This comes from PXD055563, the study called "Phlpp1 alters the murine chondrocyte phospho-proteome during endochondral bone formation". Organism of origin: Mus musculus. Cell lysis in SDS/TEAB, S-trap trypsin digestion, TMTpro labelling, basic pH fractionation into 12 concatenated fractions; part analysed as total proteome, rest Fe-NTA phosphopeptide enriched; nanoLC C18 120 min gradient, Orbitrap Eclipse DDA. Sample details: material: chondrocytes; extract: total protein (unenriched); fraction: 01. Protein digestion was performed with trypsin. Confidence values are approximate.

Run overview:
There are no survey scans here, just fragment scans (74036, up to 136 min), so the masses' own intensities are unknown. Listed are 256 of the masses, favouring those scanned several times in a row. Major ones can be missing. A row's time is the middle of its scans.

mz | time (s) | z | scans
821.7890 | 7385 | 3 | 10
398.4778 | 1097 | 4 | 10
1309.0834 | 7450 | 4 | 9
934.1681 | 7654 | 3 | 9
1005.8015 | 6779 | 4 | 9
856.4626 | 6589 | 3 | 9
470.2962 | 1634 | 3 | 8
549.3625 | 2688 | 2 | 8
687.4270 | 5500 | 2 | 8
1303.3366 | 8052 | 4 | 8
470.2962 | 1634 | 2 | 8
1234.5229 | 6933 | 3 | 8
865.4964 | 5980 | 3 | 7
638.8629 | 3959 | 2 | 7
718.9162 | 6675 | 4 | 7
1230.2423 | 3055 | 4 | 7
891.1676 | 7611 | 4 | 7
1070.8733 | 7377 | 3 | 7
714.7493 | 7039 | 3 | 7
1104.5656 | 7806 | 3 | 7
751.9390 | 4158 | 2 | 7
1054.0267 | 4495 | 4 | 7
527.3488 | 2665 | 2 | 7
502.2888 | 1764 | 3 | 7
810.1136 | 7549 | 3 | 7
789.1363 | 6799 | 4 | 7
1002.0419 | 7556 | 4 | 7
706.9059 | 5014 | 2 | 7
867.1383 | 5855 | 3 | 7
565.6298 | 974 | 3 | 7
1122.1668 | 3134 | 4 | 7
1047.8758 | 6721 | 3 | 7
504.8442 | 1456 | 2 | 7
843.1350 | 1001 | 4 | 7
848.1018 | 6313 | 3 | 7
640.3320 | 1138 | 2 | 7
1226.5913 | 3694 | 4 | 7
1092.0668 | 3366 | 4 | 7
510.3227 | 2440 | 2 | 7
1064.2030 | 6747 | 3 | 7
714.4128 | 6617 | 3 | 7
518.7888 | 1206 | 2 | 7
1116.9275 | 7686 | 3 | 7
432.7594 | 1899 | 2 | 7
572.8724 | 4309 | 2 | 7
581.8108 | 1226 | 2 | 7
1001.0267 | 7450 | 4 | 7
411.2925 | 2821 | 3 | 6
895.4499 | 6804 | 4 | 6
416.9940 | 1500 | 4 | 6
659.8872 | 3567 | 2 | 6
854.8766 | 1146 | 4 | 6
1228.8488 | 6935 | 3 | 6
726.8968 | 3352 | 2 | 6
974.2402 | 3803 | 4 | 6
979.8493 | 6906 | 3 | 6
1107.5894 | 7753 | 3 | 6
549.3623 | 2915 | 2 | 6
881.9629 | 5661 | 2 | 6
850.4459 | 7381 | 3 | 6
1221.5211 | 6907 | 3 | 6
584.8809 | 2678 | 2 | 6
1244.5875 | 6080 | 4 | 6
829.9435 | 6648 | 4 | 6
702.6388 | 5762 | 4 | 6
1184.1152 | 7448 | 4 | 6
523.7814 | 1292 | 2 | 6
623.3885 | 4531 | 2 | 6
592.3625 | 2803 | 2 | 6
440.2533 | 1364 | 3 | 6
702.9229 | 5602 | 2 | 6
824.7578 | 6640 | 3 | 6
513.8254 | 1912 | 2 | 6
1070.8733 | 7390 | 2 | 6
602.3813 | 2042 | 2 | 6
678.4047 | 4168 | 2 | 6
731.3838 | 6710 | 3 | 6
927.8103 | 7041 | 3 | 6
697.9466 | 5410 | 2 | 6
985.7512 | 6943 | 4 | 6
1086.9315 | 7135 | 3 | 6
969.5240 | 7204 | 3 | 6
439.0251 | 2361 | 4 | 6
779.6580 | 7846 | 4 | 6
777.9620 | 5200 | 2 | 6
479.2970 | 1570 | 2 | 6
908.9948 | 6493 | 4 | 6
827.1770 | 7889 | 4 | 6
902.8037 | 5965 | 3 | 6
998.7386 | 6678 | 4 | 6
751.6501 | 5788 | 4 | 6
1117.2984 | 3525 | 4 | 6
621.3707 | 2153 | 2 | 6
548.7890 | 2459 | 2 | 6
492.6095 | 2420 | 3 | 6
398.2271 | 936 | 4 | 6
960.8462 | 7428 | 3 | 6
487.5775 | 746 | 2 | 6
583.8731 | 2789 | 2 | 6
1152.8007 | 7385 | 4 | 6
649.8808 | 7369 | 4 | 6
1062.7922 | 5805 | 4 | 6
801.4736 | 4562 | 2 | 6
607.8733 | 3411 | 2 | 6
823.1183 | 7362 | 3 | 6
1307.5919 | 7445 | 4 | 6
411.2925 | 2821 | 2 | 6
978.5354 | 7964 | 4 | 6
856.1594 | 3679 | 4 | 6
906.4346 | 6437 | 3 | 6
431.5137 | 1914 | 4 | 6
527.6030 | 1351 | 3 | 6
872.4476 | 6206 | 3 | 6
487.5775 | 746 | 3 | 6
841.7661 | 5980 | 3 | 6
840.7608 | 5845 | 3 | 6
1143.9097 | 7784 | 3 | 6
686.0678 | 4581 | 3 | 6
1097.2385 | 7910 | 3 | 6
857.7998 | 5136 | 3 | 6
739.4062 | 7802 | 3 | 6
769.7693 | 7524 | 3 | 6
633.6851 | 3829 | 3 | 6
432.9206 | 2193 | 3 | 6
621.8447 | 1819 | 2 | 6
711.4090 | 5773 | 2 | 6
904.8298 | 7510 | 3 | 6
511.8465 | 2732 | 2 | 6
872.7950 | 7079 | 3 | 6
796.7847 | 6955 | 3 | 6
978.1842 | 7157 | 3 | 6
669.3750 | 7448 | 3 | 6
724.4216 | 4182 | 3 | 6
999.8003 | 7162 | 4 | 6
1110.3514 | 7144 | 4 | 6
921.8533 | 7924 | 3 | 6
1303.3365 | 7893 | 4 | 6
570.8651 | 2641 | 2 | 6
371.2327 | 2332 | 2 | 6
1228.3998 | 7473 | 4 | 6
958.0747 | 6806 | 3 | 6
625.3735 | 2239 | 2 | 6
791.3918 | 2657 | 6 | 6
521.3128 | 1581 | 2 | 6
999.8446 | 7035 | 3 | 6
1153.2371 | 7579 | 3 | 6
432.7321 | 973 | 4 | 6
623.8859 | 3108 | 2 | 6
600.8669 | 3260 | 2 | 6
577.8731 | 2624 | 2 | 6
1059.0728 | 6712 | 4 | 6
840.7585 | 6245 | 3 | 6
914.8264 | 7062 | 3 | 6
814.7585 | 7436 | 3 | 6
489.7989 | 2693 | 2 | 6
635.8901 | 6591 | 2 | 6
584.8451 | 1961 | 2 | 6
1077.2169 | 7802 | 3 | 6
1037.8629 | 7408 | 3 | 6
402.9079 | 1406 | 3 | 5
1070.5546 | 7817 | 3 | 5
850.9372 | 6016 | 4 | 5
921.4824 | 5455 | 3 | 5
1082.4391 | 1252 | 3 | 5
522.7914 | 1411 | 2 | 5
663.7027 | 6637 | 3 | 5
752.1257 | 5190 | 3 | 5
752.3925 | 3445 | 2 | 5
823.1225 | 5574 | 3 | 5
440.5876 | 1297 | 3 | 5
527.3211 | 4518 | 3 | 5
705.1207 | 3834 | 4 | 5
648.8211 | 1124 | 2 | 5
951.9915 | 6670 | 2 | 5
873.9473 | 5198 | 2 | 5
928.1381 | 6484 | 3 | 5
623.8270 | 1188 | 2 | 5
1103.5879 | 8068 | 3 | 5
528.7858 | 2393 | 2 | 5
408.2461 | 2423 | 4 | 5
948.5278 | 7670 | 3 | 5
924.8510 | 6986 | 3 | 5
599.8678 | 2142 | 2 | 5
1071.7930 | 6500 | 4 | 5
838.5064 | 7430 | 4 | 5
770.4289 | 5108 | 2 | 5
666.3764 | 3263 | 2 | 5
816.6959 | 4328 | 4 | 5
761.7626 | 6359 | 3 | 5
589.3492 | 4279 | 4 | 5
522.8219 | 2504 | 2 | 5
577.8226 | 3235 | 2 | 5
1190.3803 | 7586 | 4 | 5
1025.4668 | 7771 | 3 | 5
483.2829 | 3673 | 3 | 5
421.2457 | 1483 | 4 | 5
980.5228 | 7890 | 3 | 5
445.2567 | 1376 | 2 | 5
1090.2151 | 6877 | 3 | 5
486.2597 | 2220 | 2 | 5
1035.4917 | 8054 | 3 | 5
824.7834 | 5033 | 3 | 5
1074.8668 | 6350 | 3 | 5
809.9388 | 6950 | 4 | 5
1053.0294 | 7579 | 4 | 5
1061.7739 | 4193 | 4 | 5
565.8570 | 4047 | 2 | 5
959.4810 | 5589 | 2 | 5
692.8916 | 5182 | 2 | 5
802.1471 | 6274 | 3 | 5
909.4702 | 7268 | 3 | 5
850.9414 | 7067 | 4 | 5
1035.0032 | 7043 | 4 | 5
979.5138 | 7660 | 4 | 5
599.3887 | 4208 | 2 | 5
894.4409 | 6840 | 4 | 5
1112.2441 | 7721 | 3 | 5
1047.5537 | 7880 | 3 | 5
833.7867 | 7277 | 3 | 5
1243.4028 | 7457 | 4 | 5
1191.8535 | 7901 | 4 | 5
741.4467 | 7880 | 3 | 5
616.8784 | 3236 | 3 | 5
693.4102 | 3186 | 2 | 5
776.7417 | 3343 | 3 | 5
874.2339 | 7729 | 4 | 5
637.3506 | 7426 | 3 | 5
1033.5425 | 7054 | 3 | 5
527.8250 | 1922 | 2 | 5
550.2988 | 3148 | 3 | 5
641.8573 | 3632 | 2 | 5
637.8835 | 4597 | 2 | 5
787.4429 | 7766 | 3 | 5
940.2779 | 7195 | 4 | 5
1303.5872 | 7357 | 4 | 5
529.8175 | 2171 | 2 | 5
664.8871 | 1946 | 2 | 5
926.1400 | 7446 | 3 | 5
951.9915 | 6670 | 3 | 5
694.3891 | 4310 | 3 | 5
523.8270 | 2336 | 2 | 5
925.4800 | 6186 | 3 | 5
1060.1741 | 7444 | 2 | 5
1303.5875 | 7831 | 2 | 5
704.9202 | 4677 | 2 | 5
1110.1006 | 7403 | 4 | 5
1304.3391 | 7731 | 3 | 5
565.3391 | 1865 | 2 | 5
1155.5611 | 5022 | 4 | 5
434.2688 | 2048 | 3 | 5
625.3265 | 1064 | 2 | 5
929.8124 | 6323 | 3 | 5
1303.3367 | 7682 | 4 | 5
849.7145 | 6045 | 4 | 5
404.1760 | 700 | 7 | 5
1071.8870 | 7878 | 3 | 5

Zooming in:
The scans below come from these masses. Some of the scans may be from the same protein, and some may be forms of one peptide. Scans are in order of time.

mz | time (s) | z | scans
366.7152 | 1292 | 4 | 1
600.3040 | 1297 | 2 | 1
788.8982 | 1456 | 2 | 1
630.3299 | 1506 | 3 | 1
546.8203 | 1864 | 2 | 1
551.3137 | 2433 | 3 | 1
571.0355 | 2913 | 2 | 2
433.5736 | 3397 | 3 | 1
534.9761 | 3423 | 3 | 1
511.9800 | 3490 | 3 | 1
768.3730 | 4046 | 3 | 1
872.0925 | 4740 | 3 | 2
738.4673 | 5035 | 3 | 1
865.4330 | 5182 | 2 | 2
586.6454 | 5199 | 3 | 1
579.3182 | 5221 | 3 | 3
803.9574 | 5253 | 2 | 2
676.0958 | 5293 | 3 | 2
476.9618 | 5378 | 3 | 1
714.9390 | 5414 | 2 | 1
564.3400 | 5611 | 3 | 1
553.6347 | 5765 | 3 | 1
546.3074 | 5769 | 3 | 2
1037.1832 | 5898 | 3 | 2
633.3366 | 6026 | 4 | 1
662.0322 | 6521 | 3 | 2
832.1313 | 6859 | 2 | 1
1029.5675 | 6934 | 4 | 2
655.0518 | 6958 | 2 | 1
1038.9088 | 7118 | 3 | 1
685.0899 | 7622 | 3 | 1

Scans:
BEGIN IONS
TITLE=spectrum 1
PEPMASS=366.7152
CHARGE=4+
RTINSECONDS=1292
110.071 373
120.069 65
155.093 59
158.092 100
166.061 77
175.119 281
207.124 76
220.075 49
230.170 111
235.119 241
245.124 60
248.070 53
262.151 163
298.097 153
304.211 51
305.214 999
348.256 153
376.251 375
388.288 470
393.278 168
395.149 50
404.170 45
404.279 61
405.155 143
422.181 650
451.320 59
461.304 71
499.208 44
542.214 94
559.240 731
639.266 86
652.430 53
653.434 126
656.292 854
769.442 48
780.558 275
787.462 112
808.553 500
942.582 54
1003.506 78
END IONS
Peak annotations: 175.119 y1 | 262.151 y2 | 422.181 y3 | 559.240 y4 | 656.292 y5 | 376.251 b1 | 808.553 b2 | 158.092 y1-NH3 | 245.124 y2-NH3 | 404.170 y3-H2O | 405.155 y3-NH3 | 542.214 y4-NH3 | 639.266 y5-NH3 | 348.256 a1 | 780.558 a2 | 207.124 internal PH-CO | 220.075 internal C[Carbamidomethyl]S-CO | 235.119 internal PH | 248.070 internal C[Carbamidomethyl]S | 298.097 internal HC[Carbamidomethyl] | 395.149 internal PHC[Carbamidomethyl] | 110.071 immonium H | 305.214 intact tag
Candidate: [TMTpro]-AK[TMTpro]PHC[Carbamidomethyl]SR (confident)
Protein: Large ribosomal subunit protein eL6 (Rpl6, P47911)

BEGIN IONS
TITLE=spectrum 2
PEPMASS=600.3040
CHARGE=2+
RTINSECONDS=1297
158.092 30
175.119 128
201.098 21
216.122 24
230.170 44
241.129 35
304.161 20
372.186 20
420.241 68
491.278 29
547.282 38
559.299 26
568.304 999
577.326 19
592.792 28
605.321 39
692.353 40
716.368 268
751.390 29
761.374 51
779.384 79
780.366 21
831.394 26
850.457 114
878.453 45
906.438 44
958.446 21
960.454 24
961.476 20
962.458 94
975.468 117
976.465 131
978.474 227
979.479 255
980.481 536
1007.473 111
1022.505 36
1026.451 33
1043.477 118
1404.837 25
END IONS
Peak annotations: 175.119 y1 | 780.366 y7 | 420.241 b1 | 491.278 b2 | 605.321 b3 | 692.353 b4 | 779.384 b5 | 878.453 b6 | 158.092 y1-NH3 | 716.368 y7-CH4SO | 761.374 b5-H2O | 1007.473 b7-H2O | 577.326 a3 | 751.390 a5 | 850.457 a6 | 568.304 precursor-CH4SO++
Candidate: [TMTpro]-DANSSVM[Oxidation]R (confident)
Protein: Transportin-3 (Tnpo3, Q6P2B1)

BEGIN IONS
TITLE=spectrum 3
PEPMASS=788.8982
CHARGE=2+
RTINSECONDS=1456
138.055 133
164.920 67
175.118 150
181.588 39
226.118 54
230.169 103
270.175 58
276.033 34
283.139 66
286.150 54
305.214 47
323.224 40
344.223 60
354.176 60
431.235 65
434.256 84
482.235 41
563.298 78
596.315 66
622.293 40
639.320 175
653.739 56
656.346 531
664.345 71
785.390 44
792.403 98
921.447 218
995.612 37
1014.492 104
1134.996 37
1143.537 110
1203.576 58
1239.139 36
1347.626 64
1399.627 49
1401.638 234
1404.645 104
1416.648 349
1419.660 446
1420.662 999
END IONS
Peak annotations: 175.118 y1 | 431.235 y4 | 656.346 y6 | 785.390 y7 | 1014.492 y9 | 1143.537 y10 | 434.256 b1 | 563.298 b2 | 664.345 b3 | 792.403 b4 | 921.447 b5 | 1203.576 b8 | 286.150 y2-NH3 | 639.320 y6-NH3 | 283.139 internal PQG | 354.176 internal PQGA | 482.235 internal PQGAQ | 305.214 intact tag
Candidate: [TMTpro]-EETQEPQGAQR (confident)
Protein: ADAMTS-like protein 4 (Adamtsl4, Q80T21)

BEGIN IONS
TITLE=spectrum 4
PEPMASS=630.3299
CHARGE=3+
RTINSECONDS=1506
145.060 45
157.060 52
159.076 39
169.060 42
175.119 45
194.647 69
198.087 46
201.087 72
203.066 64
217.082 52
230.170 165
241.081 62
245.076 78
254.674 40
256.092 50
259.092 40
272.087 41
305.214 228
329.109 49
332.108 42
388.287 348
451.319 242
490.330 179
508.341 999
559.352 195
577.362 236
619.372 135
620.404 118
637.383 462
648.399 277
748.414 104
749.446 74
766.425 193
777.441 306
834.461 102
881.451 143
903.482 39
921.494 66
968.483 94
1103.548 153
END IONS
Peak annotations: 451.319 y1 | 508.341 y2 | 254.674 y2++ | 637.383 y3 | 766.425 y4 | 881.451 y5 | 968.483 y6 | 490.330 b2 | 577.362 b3 | 648.399 b4 | 777.441 b5 | 834.461 b6 | 921.494 b7 | 619.372 y3-H2O | 748.414 y4-H2O | 559.352 b3-H2O | 903.482 b7-H2O | 620.404 a4 | 749.446 a5 | 145.060 internal GS | 159.076 internal SA | 201.087 internal AE | 203.066 internal SD | 217.082 internal DE-CO | 241.081 internal EE-H2O | 245.076 internal DE | 259.092 internal EE | 332.108 internal SDE | 305.214 intact tag
Candidate: K[TMTpro]GSAEGSSDEEGK[TMTpro] (fairly confident)
Protein: Hepatoma-derived growth factor (Hdgf, P51859)

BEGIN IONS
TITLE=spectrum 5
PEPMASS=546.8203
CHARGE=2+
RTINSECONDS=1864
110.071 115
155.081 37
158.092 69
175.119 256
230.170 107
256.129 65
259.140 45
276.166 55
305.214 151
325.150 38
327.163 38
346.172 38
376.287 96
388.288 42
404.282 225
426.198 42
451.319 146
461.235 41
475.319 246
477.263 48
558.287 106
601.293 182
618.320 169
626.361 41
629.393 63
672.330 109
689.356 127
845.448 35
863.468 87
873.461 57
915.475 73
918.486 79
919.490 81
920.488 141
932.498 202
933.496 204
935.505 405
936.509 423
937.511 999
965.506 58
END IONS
Peak annotations: 175.119 y1 | 276.166 y2 | 618.320 y6 | 689.356 y7 | 404.282 b1 | 475.319 b2 | 629.393 b4 | 158.092 y1-NH3 | 259.140 y2-NH3 | 346.172 y3-NH3 | 601.293 y6-NH3 | 672.330 y7-NH3 | 376.287 a1 | 256.129 internal PGT | 327.163 internal APGT | 305.214 intact tag
Candidate: [TMTpro]-VAPGTSTR (confident)
Protein: Large ribosomal subunit protein mL53 (Mrpl53, Q9D1H8)

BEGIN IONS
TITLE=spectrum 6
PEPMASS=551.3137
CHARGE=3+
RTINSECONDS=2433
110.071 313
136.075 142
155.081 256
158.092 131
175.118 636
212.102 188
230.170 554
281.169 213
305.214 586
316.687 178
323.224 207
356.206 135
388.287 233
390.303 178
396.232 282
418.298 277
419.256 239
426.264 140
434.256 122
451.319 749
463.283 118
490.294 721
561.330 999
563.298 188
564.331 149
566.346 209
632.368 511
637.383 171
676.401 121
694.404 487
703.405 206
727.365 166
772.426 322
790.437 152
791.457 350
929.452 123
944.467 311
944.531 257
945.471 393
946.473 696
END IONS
Peak annotations: 451.319 y1 | 566.346 y2 | 637.383 y3 | 694.404 y4 | 791.457 y5 | 396.232 y5++ | 419.256 b1 | 490.294 b2 | 561.330 b3 | 632.368 b4 | 703.405 b5 | 790.437 b6 | 772.426 b6-H2O | 155.081 internal PG | 305.214 intact tag
Candidate: [TMTpro]-NAAAASAPGADK[TMTpro] (confident)
Protein: Large ribosomal subunit protein mL53 (Mrpl53, Q9D1H8)

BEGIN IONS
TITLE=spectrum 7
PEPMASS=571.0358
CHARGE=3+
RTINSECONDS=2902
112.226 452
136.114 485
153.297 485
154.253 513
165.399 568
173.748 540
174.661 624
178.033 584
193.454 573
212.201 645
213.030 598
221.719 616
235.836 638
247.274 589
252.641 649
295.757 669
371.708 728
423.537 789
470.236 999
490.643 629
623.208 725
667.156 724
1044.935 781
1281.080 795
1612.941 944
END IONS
Peak annotations: nothing assigned
Candidate: no confident match

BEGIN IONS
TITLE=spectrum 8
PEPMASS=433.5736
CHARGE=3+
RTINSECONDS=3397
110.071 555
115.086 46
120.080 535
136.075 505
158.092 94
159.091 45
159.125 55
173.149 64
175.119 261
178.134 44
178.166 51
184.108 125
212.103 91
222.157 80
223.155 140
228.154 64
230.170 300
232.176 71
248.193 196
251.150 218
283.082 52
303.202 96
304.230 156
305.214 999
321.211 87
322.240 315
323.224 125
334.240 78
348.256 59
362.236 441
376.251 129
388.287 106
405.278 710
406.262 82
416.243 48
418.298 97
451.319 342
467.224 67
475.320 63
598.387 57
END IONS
Peak annotations: 451.319 y1 | 598.387 y2 | 251.150 b2 | 467.224 b4 | 223.155 a2 | 110.071 immonium H | 120.080 immonium F | 136.075 immonium Y | 305.214 intact tag
Candidate: HLTDAYFK[TMTpro] (tentative)
Protein: Large ribosomal subunit protein eL6 (Rpl6, P47911), if the peptide is right

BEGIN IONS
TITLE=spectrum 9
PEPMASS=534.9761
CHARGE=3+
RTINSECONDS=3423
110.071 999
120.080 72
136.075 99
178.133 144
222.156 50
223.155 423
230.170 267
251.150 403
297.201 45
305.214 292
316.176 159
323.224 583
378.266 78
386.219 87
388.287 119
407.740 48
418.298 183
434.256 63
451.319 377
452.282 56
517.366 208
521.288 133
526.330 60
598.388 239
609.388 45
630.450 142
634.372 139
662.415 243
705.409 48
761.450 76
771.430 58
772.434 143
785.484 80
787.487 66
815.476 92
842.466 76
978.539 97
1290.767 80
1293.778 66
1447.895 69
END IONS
Peak annotations: 451.319 y1 | 598.388 y2 | 761.450 y3 | 771.430 b4 | 386.219 b4++ | 842.466 b5 | 110.071 immonium H | 120.080 immonium F | 136.075 immonium Y | 305.214 intact tag
Candidate: [TMTpro]-HLTDAYFK[TMTpro] (fairly confident)
Protein: Large ribosomal subunit protein eL6 (Rpl6, P47911)

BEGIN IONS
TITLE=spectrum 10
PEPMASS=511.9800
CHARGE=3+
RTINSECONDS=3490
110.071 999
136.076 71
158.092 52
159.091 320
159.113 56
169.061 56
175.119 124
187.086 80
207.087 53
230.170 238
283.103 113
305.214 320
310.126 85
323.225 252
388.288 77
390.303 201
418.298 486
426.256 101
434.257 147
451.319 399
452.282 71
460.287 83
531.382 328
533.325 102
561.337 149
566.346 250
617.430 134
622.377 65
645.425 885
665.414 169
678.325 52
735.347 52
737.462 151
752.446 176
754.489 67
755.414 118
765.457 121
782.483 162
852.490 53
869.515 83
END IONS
Peak annotations: 451.319 y1 | 566.346 y2 | 665.414 y3 | 752.446 y4 | 418.298 b1 | 531.382 b2 | 645.425 b3 | 782.483 b4 | 869.515 b5 | 765.457 b4-NH3 | 852.490 b5-NH3 | 426.256 b5-H2O++ | 390.303 a1 | 617.430 a3 | 754.489 a4 | 110.071 immonium H | 305.214 intact tag
Candidate: [TMTpro]-ILNHSVDK[TMTpro] (confident)
Protein: Chromodomain-helicase-DNA-binding protein 4 (Chd4, Q6PDQ2)

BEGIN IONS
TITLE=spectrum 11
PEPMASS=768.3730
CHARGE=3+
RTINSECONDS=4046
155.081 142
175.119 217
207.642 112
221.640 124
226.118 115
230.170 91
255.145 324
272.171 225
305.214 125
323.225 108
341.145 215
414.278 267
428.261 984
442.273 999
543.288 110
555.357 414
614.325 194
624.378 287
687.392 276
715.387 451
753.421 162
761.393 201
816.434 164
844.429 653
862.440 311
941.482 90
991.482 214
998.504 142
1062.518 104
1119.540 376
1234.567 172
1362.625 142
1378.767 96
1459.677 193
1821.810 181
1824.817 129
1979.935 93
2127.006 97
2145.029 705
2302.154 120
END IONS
Peak annotations: 175.119 y1 | 272.171 y2 | 428.261 y4 | 543.288 y5 | 614.325 y6 | 761.393 y7 | 862.440 y8 | 991.482 y9 | 1062.518 y10 | 1119.540 y11 | 1234.567 y12 | 1362.625 y14 | 1459.677 y15 | 442.273 b1 | 221.640 b1++ | 555.357 b2 | 715.387 b3 | 844.429 b4 | 941.482 b5 | 998.504 b6 | 255.145 y2-NH3 | 414.278 a1 | 687.392 a3 | 816.434 a4 | 155.081 internal PG | 226.118 internal PGA | 341.145 internal PGAD | 305.214 intact tag
Candidate: [TMTpro]-HLC[Carbamidomethyl]EPGADGAETFADGVPR (confident)
Protein: Chromodomain-helicase-DNA-binding protein 4 (Chd4, Q6PDQ2) (or a close relative)

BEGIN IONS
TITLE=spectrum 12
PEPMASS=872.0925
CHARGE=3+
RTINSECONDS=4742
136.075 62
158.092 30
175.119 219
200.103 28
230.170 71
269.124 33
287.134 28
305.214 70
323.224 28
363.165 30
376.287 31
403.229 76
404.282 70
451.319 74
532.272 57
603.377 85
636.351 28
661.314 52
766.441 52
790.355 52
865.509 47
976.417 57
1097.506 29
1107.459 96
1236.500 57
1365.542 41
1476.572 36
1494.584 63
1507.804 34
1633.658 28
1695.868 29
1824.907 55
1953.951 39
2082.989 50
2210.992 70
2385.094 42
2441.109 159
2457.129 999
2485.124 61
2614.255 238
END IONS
Peak annotations: 175.119 y1 | 403.229 y3 | 532.272 y4 | 661.314 y5 | 790.355 y6 | 976.417 y8 | 1107.459 y9 | 1236.500 y10 | 1365.542 y11 | 1494.584 y12 | 2210.992 y18 | 404.282 b1 | 603.377 b3 | 766.441 b4 | 865.509 b5 | 1507.804 b10 | 1695.868 b12 | 1824.907 b13 | 1953.951 b14 | 2082.989 b15 | 158.092 y1-NH3 | 287.134 y2-NH3 | 1476.572 y12-H2O | 1633.658 y13-NH3 | 1097.506 b16-H2O++ | 376.287 a1 | 2614.255 precursor | 200.103 internal AQ | 363.165 internal AQY | 136.075 immonium Y | 305.214 intact tag
Candidate: [TMTpro]-VAQYVVREEEMGEEEEVER (confident)
Protein: Chromodomain-helicase-DNA-binding protein 4 (Chd4, Q6PDQ2)

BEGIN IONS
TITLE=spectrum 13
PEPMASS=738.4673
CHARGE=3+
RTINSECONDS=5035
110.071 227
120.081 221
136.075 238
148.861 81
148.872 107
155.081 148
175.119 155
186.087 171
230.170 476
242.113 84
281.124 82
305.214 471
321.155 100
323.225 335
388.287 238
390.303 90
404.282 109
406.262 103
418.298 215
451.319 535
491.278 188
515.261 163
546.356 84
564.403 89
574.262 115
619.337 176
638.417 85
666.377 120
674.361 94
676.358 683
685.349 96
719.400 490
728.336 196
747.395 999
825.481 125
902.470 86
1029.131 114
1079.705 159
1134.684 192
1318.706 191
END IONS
Peak annotations: 451.319 y1 | 564.403 y2 | 825.481 y4 | 1134.684 y7 | 418.298 b1 | 546.356 b2 | 1079.705 b4 | 638.417 b6++ | 390.303 a1 | 305.214 intact tag
Candidate: [TMTpro]-LQTK[TMTpro]PVITC[Carbamidomethyl]LK[TMTpro] (confident)
Protein: Tetraspanin-6 (Tspan6, O70401)

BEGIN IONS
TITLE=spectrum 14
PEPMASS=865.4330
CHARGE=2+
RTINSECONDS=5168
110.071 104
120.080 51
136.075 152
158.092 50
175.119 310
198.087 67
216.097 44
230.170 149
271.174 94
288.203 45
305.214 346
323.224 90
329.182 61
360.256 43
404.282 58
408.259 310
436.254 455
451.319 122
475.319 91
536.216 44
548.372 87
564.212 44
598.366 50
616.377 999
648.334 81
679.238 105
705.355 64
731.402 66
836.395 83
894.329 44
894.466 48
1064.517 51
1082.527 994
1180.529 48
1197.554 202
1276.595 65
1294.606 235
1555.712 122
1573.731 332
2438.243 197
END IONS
Peak annotations: 175.119 y1 | 288.203 y2 | 616.377 y6 | 731.402 y7 | 894.466 y8 | 1082.527 y10 | 1197.554 y11 | 1294.606 y12 | 436.254 b1 | 648.334 b3 | 705.355 b4 | 836.395 b5 | 158.092 y1-NH3 | 271.174 y2-NH3 | 598.366 y6-H2O | 1064.517 y10-H2O | 1180.529 y11-NH3 | 1276.595 y12-H2O | 408.259 a1 | 198.087 internal GSA-H2O | 216.097 internal GSA | 329.182 internal GSAL | 564.212 internal PN[Deamidated]GMY | 679.238 internal PN[Deamidated]GMYD | 136.075 immonium Y | 305.214 intact tag
Candidate: [TMTpro]-MPN[Deamidated]GMYDGSALIR (confident)
Protein: Chromodomain-helicase-DNA-binding protein 4 (Chd4, Q6PDQ2)

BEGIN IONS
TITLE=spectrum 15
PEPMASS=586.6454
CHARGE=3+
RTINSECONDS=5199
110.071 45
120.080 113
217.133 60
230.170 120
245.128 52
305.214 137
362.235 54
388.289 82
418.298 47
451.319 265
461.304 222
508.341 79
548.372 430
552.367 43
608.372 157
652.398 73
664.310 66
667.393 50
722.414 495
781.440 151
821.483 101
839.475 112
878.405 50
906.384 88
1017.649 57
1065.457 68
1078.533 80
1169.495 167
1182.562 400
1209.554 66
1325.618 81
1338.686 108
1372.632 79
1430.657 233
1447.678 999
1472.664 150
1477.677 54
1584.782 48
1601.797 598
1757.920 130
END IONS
Peak annotations: 451.319 y1 | 667.393 y3 | 1078.533 y6 | 1338.686 y8 | 652.398 a3 | 1757.920 precursor | 120.080 immonium F | 305.214 intact tag
Candidate: [TMTpro]-DLFPYEESK[TMTpro] + a sodium ion in place of a proton (+21.982 Da) (site open) (tentative)
Protein: Hepatoma-derived growth factor (Hdgf, P51859), if the peptide is right

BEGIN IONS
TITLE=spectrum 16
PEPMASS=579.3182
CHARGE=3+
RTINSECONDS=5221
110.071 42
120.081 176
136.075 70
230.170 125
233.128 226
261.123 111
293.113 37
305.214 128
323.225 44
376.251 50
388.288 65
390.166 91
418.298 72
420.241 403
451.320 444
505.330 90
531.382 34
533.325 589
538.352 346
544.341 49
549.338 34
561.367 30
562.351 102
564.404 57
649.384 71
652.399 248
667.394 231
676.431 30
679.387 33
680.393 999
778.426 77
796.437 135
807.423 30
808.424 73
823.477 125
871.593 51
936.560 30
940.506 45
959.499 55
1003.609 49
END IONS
Peak annotations: 451.320 y1 | 538.352 y2 | 667.394 y3 | 796.437 y4 | 959.499 y5 | 420.241 b1 | 533.325 b2 | 680.393 b3 | 940.506 b5 | 649.384 y3-H2O | 778.426 y4-H2O | 505.330 a2 | 652.399 a3 | 233.128 internal PY-CO | 261.123 internal PY | 293.113 internal YE | 390.166 internal PYE | 120.081 immonium F | 136.075 immonium Y | 305.214 intact tag
Candidate: [TMTpro]-DLFPYEESK[TMTpro] (confident)
Protein: Hepatoma-derived growth factor (Hdgf, P51859)

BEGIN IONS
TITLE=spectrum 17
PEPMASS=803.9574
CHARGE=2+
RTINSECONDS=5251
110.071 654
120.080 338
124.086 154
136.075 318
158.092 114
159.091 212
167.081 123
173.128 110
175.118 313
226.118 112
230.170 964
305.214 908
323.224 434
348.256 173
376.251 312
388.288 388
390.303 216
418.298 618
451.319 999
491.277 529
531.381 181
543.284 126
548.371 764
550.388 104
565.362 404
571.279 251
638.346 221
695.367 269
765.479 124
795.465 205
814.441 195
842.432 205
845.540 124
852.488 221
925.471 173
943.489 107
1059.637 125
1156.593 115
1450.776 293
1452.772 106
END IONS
Peak annotations: 451.319 y1 | 565.362 y2 | 765.479 y4 | 376.251 b1 | 491.277 b2 | 638.346 b3 | 695.367 b4 | 842.432 b5 | 943.489 b6 | 1156.593 b8 | 925.471 b6-H2O | 348.256 a1 | 814.441 a5 | 120.080 immonium F | 305.214 intact tag
Candidate: [TMTpro]-ADFGFTVNK[TMTpro] (confident)
Protein: Sarcosine dehydrogenase, mitochondrial (Sardh, Q99LB7)

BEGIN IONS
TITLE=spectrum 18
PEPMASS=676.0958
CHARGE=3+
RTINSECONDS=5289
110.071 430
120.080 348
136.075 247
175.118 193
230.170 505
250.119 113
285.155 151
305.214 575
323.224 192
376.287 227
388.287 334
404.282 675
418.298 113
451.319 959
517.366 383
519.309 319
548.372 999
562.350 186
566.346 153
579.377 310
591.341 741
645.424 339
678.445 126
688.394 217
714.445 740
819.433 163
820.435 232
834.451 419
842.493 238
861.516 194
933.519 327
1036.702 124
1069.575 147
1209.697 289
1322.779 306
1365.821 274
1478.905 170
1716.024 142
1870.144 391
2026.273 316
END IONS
Peak annotations: 451.319 y1 | 548.372 y2 | 404.282 b1 | 519.309 b2 | 834.451 b5 | 933.519 b6 | 1365.821 b7 | 1478.905 b8 | 645.424 y6-H2O++ | 376.287 a1 | 2026.273 precursor | 305.214 intact tag
Candidate: [TMTpro]-VDISDVK[TMTpro]IPK[TMTpro] (confident)
Protein: Large ribosomal subunit protein eL6 (Rpl6, P47911)
Looks chimeric with: [TMTpro]-TGQPMIHIYLDK[TMTpro] (3+), giving 566.346 y2 | 591.341 b3 | 688.394 b4 | 819.433 b5 | 842.493 y4 | 1069.575 b7

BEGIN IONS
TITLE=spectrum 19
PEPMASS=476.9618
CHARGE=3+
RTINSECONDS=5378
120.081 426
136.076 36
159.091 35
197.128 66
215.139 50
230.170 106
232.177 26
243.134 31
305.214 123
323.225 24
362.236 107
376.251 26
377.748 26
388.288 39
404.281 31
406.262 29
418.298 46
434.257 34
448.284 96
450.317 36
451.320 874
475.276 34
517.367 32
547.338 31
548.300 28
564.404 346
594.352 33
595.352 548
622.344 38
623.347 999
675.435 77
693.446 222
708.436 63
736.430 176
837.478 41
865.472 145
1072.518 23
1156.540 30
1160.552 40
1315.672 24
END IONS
Peak annotations: 451.320 y1 | 564.404 y2 | 693.446 y3 | 362.236 b1 | 623.347 b3 | 736.430 b4 | 865.472 b5 | 675.435 y3-H2O | 448.284 a2 | 595.352 a3 | 708.436 a4 | 837.478 a5 | 215.139 internal LE-CO | 243.134 internal LE | 120.081 immonium F | 305.214 intact tag
Candidate: [TMTpro]-GNFLEIK[TMTpro] (confident)
Protein: Chromodomain-helicase-DNA-binding protein 4 (Chd4, Q6PDQ2)

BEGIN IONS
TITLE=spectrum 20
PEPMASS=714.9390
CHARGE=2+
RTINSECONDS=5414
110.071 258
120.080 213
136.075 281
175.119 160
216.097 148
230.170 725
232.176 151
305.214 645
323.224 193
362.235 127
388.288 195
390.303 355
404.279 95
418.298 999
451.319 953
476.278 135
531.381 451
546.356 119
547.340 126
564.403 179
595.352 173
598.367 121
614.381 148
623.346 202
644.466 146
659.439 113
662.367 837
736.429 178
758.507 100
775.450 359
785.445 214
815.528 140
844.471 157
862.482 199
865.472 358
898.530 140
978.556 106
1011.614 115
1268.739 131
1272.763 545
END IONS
The same neutral mass as scan 19, at another charge. Shared peaks include that scan's b1, b3, b4, b5, y1 and y2.
Peak annotations: 451.319 y1 | 564.403 y2 | 362.235 b1 | 476.278 b2 | 623.346 b3 | 736.429 b4 | 865.472 b5 | 978.556 b6 | 595.352 a3 | 120.080 immonium F | 305.214 intact tag
Candidate: [TMTpro]-GNFLEIK[TMTpro] (confident)
Protein: Chromodomain-helicase-DNA-binding protein 4 (Chd4, Q6PDQ2)
Looks chimeric with: [TMTpro]-LILGNYK[TMTpro] (2+), giving 531.381 b2 | 614.381 y2 | 644.466 b3 | 785.445 y4 | 815.528 b5 | 898.530 y5 | 1011.614 y6

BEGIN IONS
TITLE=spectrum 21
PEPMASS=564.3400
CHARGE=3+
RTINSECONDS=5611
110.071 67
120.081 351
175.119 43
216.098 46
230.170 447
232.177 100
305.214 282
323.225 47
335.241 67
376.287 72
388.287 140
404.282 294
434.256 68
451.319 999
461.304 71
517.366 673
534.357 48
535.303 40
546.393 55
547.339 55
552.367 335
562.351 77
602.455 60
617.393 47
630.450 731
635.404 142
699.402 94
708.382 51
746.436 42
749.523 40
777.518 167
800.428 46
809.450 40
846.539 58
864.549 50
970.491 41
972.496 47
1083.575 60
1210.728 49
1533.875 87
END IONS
Peak annotations: 451.319 y1 | 552.367 y2 | 699.402 y3 | 404.282 b1 | 517.366 b2 | 630.450 b3 | 777.518 b4 | 864.549 b5 | 534.357 y2-H2O | 635.404 y3-CH4SO | 809.450 y4-H2O | 846.539 b5-H2O | 376.287 a1 | 602.455 a3 | 749.523 a4 | 216.098 internal SQ | 120.081 immonium F | 305.214 intact tag
Candidate: [TMTpro]-VLIFSQM[Oxidation]TK[TMTpro] (confident)
Protein: Chromodomain-helicase-DNA-binding protein 4 (Chd4, Q6PDQ2) (or a close relative)

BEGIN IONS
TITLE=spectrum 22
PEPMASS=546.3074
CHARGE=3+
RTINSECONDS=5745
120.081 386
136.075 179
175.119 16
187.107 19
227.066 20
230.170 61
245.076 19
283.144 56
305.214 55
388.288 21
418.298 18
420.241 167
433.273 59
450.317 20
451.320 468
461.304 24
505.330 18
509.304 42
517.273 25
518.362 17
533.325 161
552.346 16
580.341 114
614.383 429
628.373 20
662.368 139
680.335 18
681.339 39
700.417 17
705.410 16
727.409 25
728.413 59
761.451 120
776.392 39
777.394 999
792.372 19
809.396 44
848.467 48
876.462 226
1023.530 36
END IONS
Peak annotations: 451.320 y1 | 614.383 y2 | 761.451 y3 | 420.241 b1 | 533.325 b2 | 662.368 b3 | 777.394 b4 | 876.462 b5 | 1023.530 b6 | 505.330 a2 | 848.467 a5 | 227.066 internal ED-H2O | 245.076 internal ED | 120.081 immonium F | 136.075 immonium Y | 305.214 intact tag
Candidate: [TMTpro]-DIEDVFYK[TMTpro] (confident)
Protein: Serine/arginine-rich splicing factor 1 (Srsf1, Q6PDM2)
Looks chimeric with: [TMTpro]-GFAFVQYVNER (3+), giving 175.119 y1 | 509.304 b2 | 517.273 y4 | 580.341 b3 | 680.335 y5 | 727.409 b4

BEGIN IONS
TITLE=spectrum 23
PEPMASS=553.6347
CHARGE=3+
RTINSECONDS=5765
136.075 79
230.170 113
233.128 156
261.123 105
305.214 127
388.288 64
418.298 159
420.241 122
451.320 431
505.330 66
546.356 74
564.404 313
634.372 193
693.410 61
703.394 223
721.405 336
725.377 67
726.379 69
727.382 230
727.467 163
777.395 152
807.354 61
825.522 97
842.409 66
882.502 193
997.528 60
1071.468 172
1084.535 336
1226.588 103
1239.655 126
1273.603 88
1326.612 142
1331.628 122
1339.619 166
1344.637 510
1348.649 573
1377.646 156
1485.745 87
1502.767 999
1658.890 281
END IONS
Peak annotations: nothing assigned
Candidate: not identified

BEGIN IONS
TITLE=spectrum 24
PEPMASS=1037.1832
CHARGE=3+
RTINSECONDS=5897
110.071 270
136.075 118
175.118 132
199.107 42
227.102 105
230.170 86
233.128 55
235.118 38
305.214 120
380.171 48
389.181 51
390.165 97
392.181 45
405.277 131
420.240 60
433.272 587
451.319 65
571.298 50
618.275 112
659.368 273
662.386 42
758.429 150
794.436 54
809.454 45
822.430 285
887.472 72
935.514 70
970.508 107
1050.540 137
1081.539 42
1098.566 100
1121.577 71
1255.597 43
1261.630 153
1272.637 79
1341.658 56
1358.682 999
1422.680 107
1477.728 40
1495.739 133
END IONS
Peak annotations: 175.118 y1 | 758.429 y6 | 887.472 y7 | 1422.680 y11 | 433.272 b1 | 659.368 b3 | 822.430 b4 | 935.514 b5 | 1050.540 b6 | 1121.577 b7 | 571.298 y4-NH3 | 970.508 y8-CH4SO | 1098.566 y9-CH4SO | 1261.630 y10-CH4SO | 1358.682 y11-CH4SO | 1495.739 y12-CH4SO | 405.277 a1 | 794.436 a4 | 199.107 internal PE-CO | 227.102 internal PE | 235.118 internal HP | 389.181 internal PYQ | 390.165 internal PEY | 392.181 internal YLD | 618.275 internal PEYLD | 110.071 immonium H | 136.075 immonium Y | 305.214 intact tag
Candidate: [TMTpro]-QPEYLDATGGTLHPYQM[Oxidation]EGLNWLR (fairly confident)
Protein: Chromodomain-helicase-DNA-binding protein 4 (Chd4, Q6PDQ2)

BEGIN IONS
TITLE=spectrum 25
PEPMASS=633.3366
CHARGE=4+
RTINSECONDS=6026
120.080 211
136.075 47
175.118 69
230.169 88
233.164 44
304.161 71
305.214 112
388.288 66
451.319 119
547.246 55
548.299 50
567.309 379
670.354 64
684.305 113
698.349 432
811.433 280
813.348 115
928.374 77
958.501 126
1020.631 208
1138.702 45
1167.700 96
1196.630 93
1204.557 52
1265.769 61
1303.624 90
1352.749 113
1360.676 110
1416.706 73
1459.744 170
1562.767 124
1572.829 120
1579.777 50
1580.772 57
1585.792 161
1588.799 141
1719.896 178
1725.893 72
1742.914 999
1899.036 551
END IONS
Peak annotations: 175.118 y1 | 304.161 y2 | 547.246 y4 | 684.305 y5 | 813.348 y6 | 928.374 y7 | 1360.676 y8 | 1459.744 y9 | 1572.829 y10 | 1719.896 y11 | 567.309 b2 | 698.349 b3 | 811.433 b4 | 958.501 b5 | 670.354 a3 | 120.080 immonium F | 305.214 intact tag
Candidate: [TMTpro]-FDMIFIVK[TMTpro]DEHNEER (confident)
Protein: DNA replication licensing factor MCM5 (Mcm5, P49718)

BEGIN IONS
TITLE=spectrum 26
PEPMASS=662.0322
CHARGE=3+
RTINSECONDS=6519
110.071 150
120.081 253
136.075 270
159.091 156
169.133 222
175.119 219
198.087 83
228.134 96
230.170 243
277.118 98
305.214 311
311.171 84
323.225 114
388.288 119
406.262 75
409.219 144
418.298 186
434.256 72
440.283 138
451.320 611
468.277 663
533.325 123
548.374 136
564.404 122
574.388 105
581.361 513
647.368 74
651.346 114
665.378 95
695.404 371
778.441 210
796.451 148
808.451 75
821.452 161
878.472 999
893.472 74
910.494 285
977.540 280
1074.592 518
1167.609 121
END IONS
Peak annotations: 175.119 y1 | 409.219 y3 | 651.346 y5 | 821.452 y7 | 878.472 y8 | 977.540 y9 | 1074.592 y10 | 468.277 b1 | 581.361 b2 | 695.404 b3 | 796.451 b4 | 910.494 b5 | 778.441 b4-H2O | 893.472 b5-NH3 | 440.283 a1 | 228.134 internal LN | 311.171 internal NPV | 136.075 immonium Y | 305.214 intact tag
Candidate: [TMTpro]-YLNTNPVGGLLEYAR (confident)
Protein: Double-stranded RNA-specific adenosine deaminase (Adar, Q99MU3)

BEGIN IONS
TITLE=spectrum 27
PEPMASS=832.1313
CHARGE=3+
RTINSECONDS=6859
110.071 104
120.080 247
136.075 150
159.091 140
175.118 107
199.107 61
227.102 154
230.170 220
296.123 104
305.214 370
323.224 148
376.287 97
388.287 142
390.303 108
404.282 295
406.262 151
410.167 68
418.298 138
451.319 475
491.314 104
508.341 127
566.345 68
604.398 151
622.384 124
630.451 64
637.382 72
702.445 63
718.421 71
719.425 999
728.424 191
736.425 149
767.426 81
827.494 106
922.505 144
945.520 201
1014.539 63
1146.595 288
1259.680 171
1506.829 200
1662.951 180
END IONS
Peak annotations: 451.319 y1 | 508.341 y2 | 622.384 y3 | 736.425 y4 | 922.505 y5 | 404.282 b1 | 491.314 b2 | 604.398 b3 | 719.425 b4 | 945.520 b6 | 1146.595 b8 | 1259.680 b9 | 1014.539 b7-H2O | 376.287 a1 | 199.107 internal PE-CO | 227.102 internal PE | 159.091 immonium W | 305.214 intact tag
Candidate: [TMTpro]-VSIDPESNIISIWNNGK[TMTpro] (confident)
Protein: DNA topoisomerase 2-beta (Top2b, Q64511)

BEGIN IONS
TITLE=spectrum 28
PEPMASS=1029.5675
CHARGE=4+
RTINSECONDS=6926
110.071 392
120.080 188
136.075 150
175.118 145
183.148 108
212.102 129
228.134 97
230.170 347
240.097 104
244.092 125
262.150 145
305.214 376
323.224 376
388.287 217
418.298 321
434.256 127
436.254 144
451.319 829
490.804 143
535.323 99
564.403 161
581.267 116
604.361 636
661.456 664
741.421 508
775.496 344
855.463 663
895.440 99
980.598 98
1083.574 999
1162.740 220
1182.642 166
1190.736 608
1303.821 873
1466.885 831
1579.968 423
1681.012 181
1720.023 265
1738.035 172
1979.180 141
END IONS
Peak annotations: 451.319 y1 | 564.403 y2 | 661.456 y3 | 775.496 y4 | 434.256 b1 | 980.598 b3 | 490.804 b3++ | 1190.736 b5 | 1303.821 b6 | 1466.885 b7 | 1579.968 b8 | 1681.012 b9 | 1738.035 b10 | 1979.180 b12 | 1720.023 b10-H2O | 1162.740 a5 | 212.102 internal NP | 228.134 internal IN | 244.092 internal DQ | 136.075 immonium Y | 305.214 intact tag
Candidate: [TMTpro]-EK[TMTpro]NPLLYLTGIQTDQAGDISC[Carbamidomethyl]TAEINPLK[TMTpro] (fairly confident)
Protein: Integrin alpha-2 (Itga2, Q62469)

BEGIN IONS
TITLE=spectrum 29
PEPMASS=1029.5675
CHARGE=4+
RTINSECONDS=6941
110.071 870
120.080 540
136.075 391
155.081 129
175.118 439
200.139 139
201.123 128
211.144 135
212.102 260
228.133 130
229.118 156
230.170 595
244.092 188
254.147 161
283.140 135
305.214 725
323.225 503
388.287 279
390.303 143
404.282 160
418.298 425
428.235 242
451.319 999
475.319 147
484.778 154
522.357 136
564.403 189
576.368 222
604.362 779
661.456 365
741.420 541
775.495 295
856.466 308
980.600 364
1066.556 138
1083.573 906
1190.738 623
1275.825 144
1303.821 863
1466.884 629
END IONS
Same precursor as scan 28 and at about the same time. The peaks in common include that scan's b3, b5, b6, b7, y1, y2, y3 and y4.
Peak annotations: 451.319 y1 | 564.403 y2 | 661.456 y3 | 775.495 y4 | 980.600 b3 | 1190.738 b5 | 1303.821 b6 | 1466.884 b7 | 1275.825 a6 | 244.092 internal AGD | 136.075 immonium Y | 305.214 intact tag
Candidate: [TMTpro]-EK[TMTpro]NPLLYLTGIQTDQAGDISC[Carbamidomethyl]TAEINPLK[TMTpro] (fairly confident)
Protein: Integrin alpha-2 (Itga2, Q62469)

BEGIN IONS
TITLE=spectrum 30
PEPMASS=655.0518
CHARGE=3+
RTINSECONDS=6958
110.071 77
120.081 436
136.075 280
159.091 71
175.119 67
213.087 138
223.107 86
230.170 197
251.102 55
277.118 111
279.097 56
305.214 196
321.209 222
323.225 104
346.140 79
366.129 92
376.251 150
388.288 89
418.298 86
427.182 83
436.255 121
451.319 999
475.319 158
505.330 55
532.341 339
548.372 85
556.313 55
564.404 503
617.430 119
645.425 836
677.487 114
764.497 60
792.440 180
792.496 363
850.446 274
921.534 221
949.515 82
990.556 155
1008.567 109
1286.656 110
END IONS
Peak annotations: 451.319 y1 | 564.404 y2 | 677.487 y3 | 376.251 b1 | 475.319 b2 | 532.341 b3 | 645.425 b4 | 792.496 b5 | 921.534 b6 | 1008.567 b7 | 1286.656 b9 | 990.556 b7-H2O | 617.430 a4 | 764.497 a5 | 223.107 internal SY-CO | 251.102 internal SY | 277.118 internal FE | 279.097 internal YD | 366.129 internal SYD | 120.081 immonium F | 136.075 immonium Y | 305.214 intact tag
Candidate: [TMTpro]-AVGLFESYDLLK[TMTpro] (confident)
Protein: Proton-coupled zinc antiporter SLC30A5 (Slc30a5, Q8R4H9)

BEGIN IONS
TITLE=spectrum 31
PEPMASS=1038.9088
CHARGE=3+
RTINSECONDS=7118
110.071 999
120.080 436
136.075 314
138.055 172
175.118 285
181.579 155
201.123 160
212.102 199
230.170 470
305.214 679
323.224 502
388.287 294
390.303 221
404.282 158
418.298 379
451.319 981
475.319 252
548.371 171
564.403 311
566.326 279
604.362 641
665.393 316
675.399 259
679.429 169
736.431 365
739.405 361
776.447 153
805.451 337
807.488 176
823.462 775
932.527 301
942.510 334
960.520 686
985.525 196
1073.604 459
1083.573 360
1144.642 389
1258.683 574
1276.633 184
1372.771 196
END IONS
Peak annotations: 451.319 y1 | 807.488 y4 | 475.319 b2 | 604.362 b3 | 675.399 b4 | 776.447 b5 | 1276.633 b10 | 305.214 intact tag
Candidate: [TMTpro]-GLEATNGEEALPPPVSVLTQELNK[TMTpro] (fairly confident)
Protein: Ankyrin repeat and LEM domain-containing protein 2 (Ankle2, Q6P1H6)

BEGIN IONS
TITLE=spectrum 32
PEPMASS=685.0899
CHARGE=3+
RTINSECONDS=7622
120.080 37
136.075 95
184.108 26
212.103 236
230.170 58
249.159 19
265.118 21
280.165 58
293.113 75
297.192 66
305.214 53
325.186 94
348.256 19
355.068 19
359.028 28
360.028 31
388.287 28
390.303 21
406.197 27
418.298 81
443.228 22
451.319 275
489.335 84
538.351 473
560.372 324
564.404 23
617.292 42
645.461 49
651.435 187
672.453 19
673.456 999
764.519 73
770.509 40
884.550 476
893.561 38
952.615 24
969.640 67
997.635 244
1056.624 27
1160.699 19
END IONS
Peak annotations: 451.319 y1 | 538.351 y2 | 651.435 y3 | 764.519 y4 | 893.561 y5 | 1056.624 y6 | 418.298 b1 | 489.335 b2 | 560.372 b3 | 673.456 b4 | 770.509 b5 | 884.550 b6 | 997.635 b7 | 1160.699 b8 | 390.303 a1 | 645.461 a4 | 969.640 a7 | 184.108 internal PN-CO | 212.103 internal PN | 265.118 internal YE-CO | 293.113 internal YE | 325.186 internal LPN | 406.197 internal IYE | 617.292 internal PNIYE | 136.075 immonium Y | 305.214 intact tag
Candidate: [TMTpro]-LAALPNIYELISK[TMTpro] (confident)
Protein: DNA replication licensing factor MCM5 (Mcm5, P49718)

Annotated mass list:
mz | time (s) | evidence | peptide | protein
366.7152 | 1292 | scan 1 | [TMTpro]-AK[TMTpro]PHC[Carbamidomethyl]SR | Rpl6
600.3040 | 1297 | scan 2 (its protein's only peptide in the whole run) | [TMTpro]-DANSSVM[Oxidation]R | Tnpo3 (rests on one peptide)
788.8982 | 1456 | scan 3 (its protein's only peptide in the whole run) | [TMTpro]-EETQEPQGAQR | Adamtsl4 (rests on one peptide)
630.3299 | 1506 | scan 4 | K[TMTpro]GSAEGSSDEEGK[TMTpro] | Hdgf
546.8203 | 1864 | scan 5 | [TMTpro]-VAPGTSTR | Mrpl53
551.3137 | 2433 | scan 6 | [TMTpro]-NAAAASAPGADK[TMTpro] | Mrpl53
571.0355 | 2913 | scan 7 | not assigned | -
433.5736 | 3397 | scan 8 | HLTDAYFK[TMTpro] (uncertain) | Rpl6, if the peptide is right
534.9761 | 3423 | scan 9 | [TMTpro]-HLTDAYFK[TMTpro] | Rpl6
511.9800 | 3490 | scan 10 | [TMTpro]-ILNHSVDK[TMTpro] | Chd4
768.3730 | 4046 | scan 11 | [TMTpro]-HLC[Carbamidomethyl]EPGADGAETFADGVPR | Chd4 (or a close relative)
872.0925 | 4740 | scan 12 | [TMTpro]-VAQYVVREEEMGEEEEVER | Chd4
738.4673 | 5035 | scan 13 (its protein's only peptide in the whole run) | [TMTpro]-LQTK[TMTpro]PVITC[Carbamidomethyl]LK[TMTpro] | Tspan6 (rests on one peptide)
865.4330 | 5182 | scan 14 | [TMTpro]-MPN[Deamidated]GMYDGSALIR | Chd4
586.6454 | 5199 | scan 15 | [TMTpro]-DLFPYEESK[TMTpro] + a sodium ion in place of a proton (+21.982 Da) (site open) (only a guess) | Hdgf, if the peptide is right
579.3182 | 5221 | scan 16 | [TMTpro]-DLFPYEESK[TMTpro] | Hdgf
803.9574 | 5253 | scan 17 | [TMTpro]-ADFGFTVNK[TMTpro] | Sardh
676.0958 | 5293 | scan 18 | [TMTpro]-VDISDVK[TMTpro]IPK[TMTpro] | Rpl6
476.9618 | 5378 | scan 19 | [TMTpro]-GNFLEIK[TMTpro] | Chd4
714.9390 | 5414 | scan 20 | [TMTpro]-GNFLEIK[TMTpro] | Chd4
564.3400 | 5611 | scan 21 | [TMTpro]-VLIFSQM[Oxidation]TK[TMTpro] | Chd4 (or a close relative)
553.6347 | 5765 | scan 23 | not assigned | -
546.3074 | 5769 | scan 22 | [TMTpro]-DIEDVFYK[TMTpro] | Srsf1
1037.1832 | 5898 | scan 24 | [TMTpro]-QPEYLDATGGTLHPYQM[Oxidation]EGLNWLR | Chd4
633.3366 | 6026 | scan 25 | [TMTpro]-FDMIFIVK[TMTpro]DEHNEER | Mcm5
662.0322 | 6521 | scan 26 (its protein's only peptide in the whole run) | [TMTpro]-YLNTNPVGGLLEYAR | Adar (rests on one peptide)
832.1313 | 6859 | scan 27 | [TMTpro]-VSIDPESNIISIWNNGK[TMTpro] | Top2b
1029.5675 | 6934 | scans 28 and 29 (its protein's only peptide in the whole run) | [TMTpro]-EK[TMTpro]NPLLYLTGIQTDQAGDISC[Carbamidomethyl]TAEINPLK[TMTpro] | Itga2 (rests on one peptide)
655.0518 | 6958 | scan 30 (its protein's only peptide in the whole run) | [TMTpro]-AVGLFESYDLLK[TMTpro] | Slc30a5 (rests on one peptide)
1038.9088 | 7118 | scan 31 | [TMTpro]-GLEATNGEEALPPPVSVLTQELNK[TMTpro] | Ankle2
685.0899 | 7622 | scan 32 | [TMTpro]-LAALPNIYELISK[TMTpro] | Mcm5

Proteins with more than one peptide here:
- Scans 1, 9 and 18: 3 peptides of Large ribosomal subunit protein eL6 (Rpl6, P47911). These scans cover residues 47-53 and 209-226 of its 296 residues. Scan 8 may belong here too.
- Scans 4 and 16: 2 peptides of Hepatoma-derived growth factor (Hdgf, P51859). These scans cover residues 62-70 and 126-138 of its 237 residues. Scan 15 may belong here too.
- Scans 5 and 6: 2 peptides of Large ribosomal subunit protein mL53 (Mrpl53, Q9D1H8). These scans cover residues 98-117 of its 118 residues.
- Scans 10, 11, 12, 14, 19, 20, 21 and 24: 7 peptides of Chromodomain-helicase-DNA-binding protein 4 (Chd4, Q6PDQ2). These scans cover residues 620-627, 708-731, 1028-1040, 1062-1070, 1275-1293, 1459-1477 and 1775-1781 of its 1915 residues. 2 of the peptides could also come from a close relative.
- Scans 25 and 32: 2 peptides of DNA replication licensing factor MCM5 (Mcm5, P49718). These scans cover residues 325-337 and 514-528 of its 734 residues.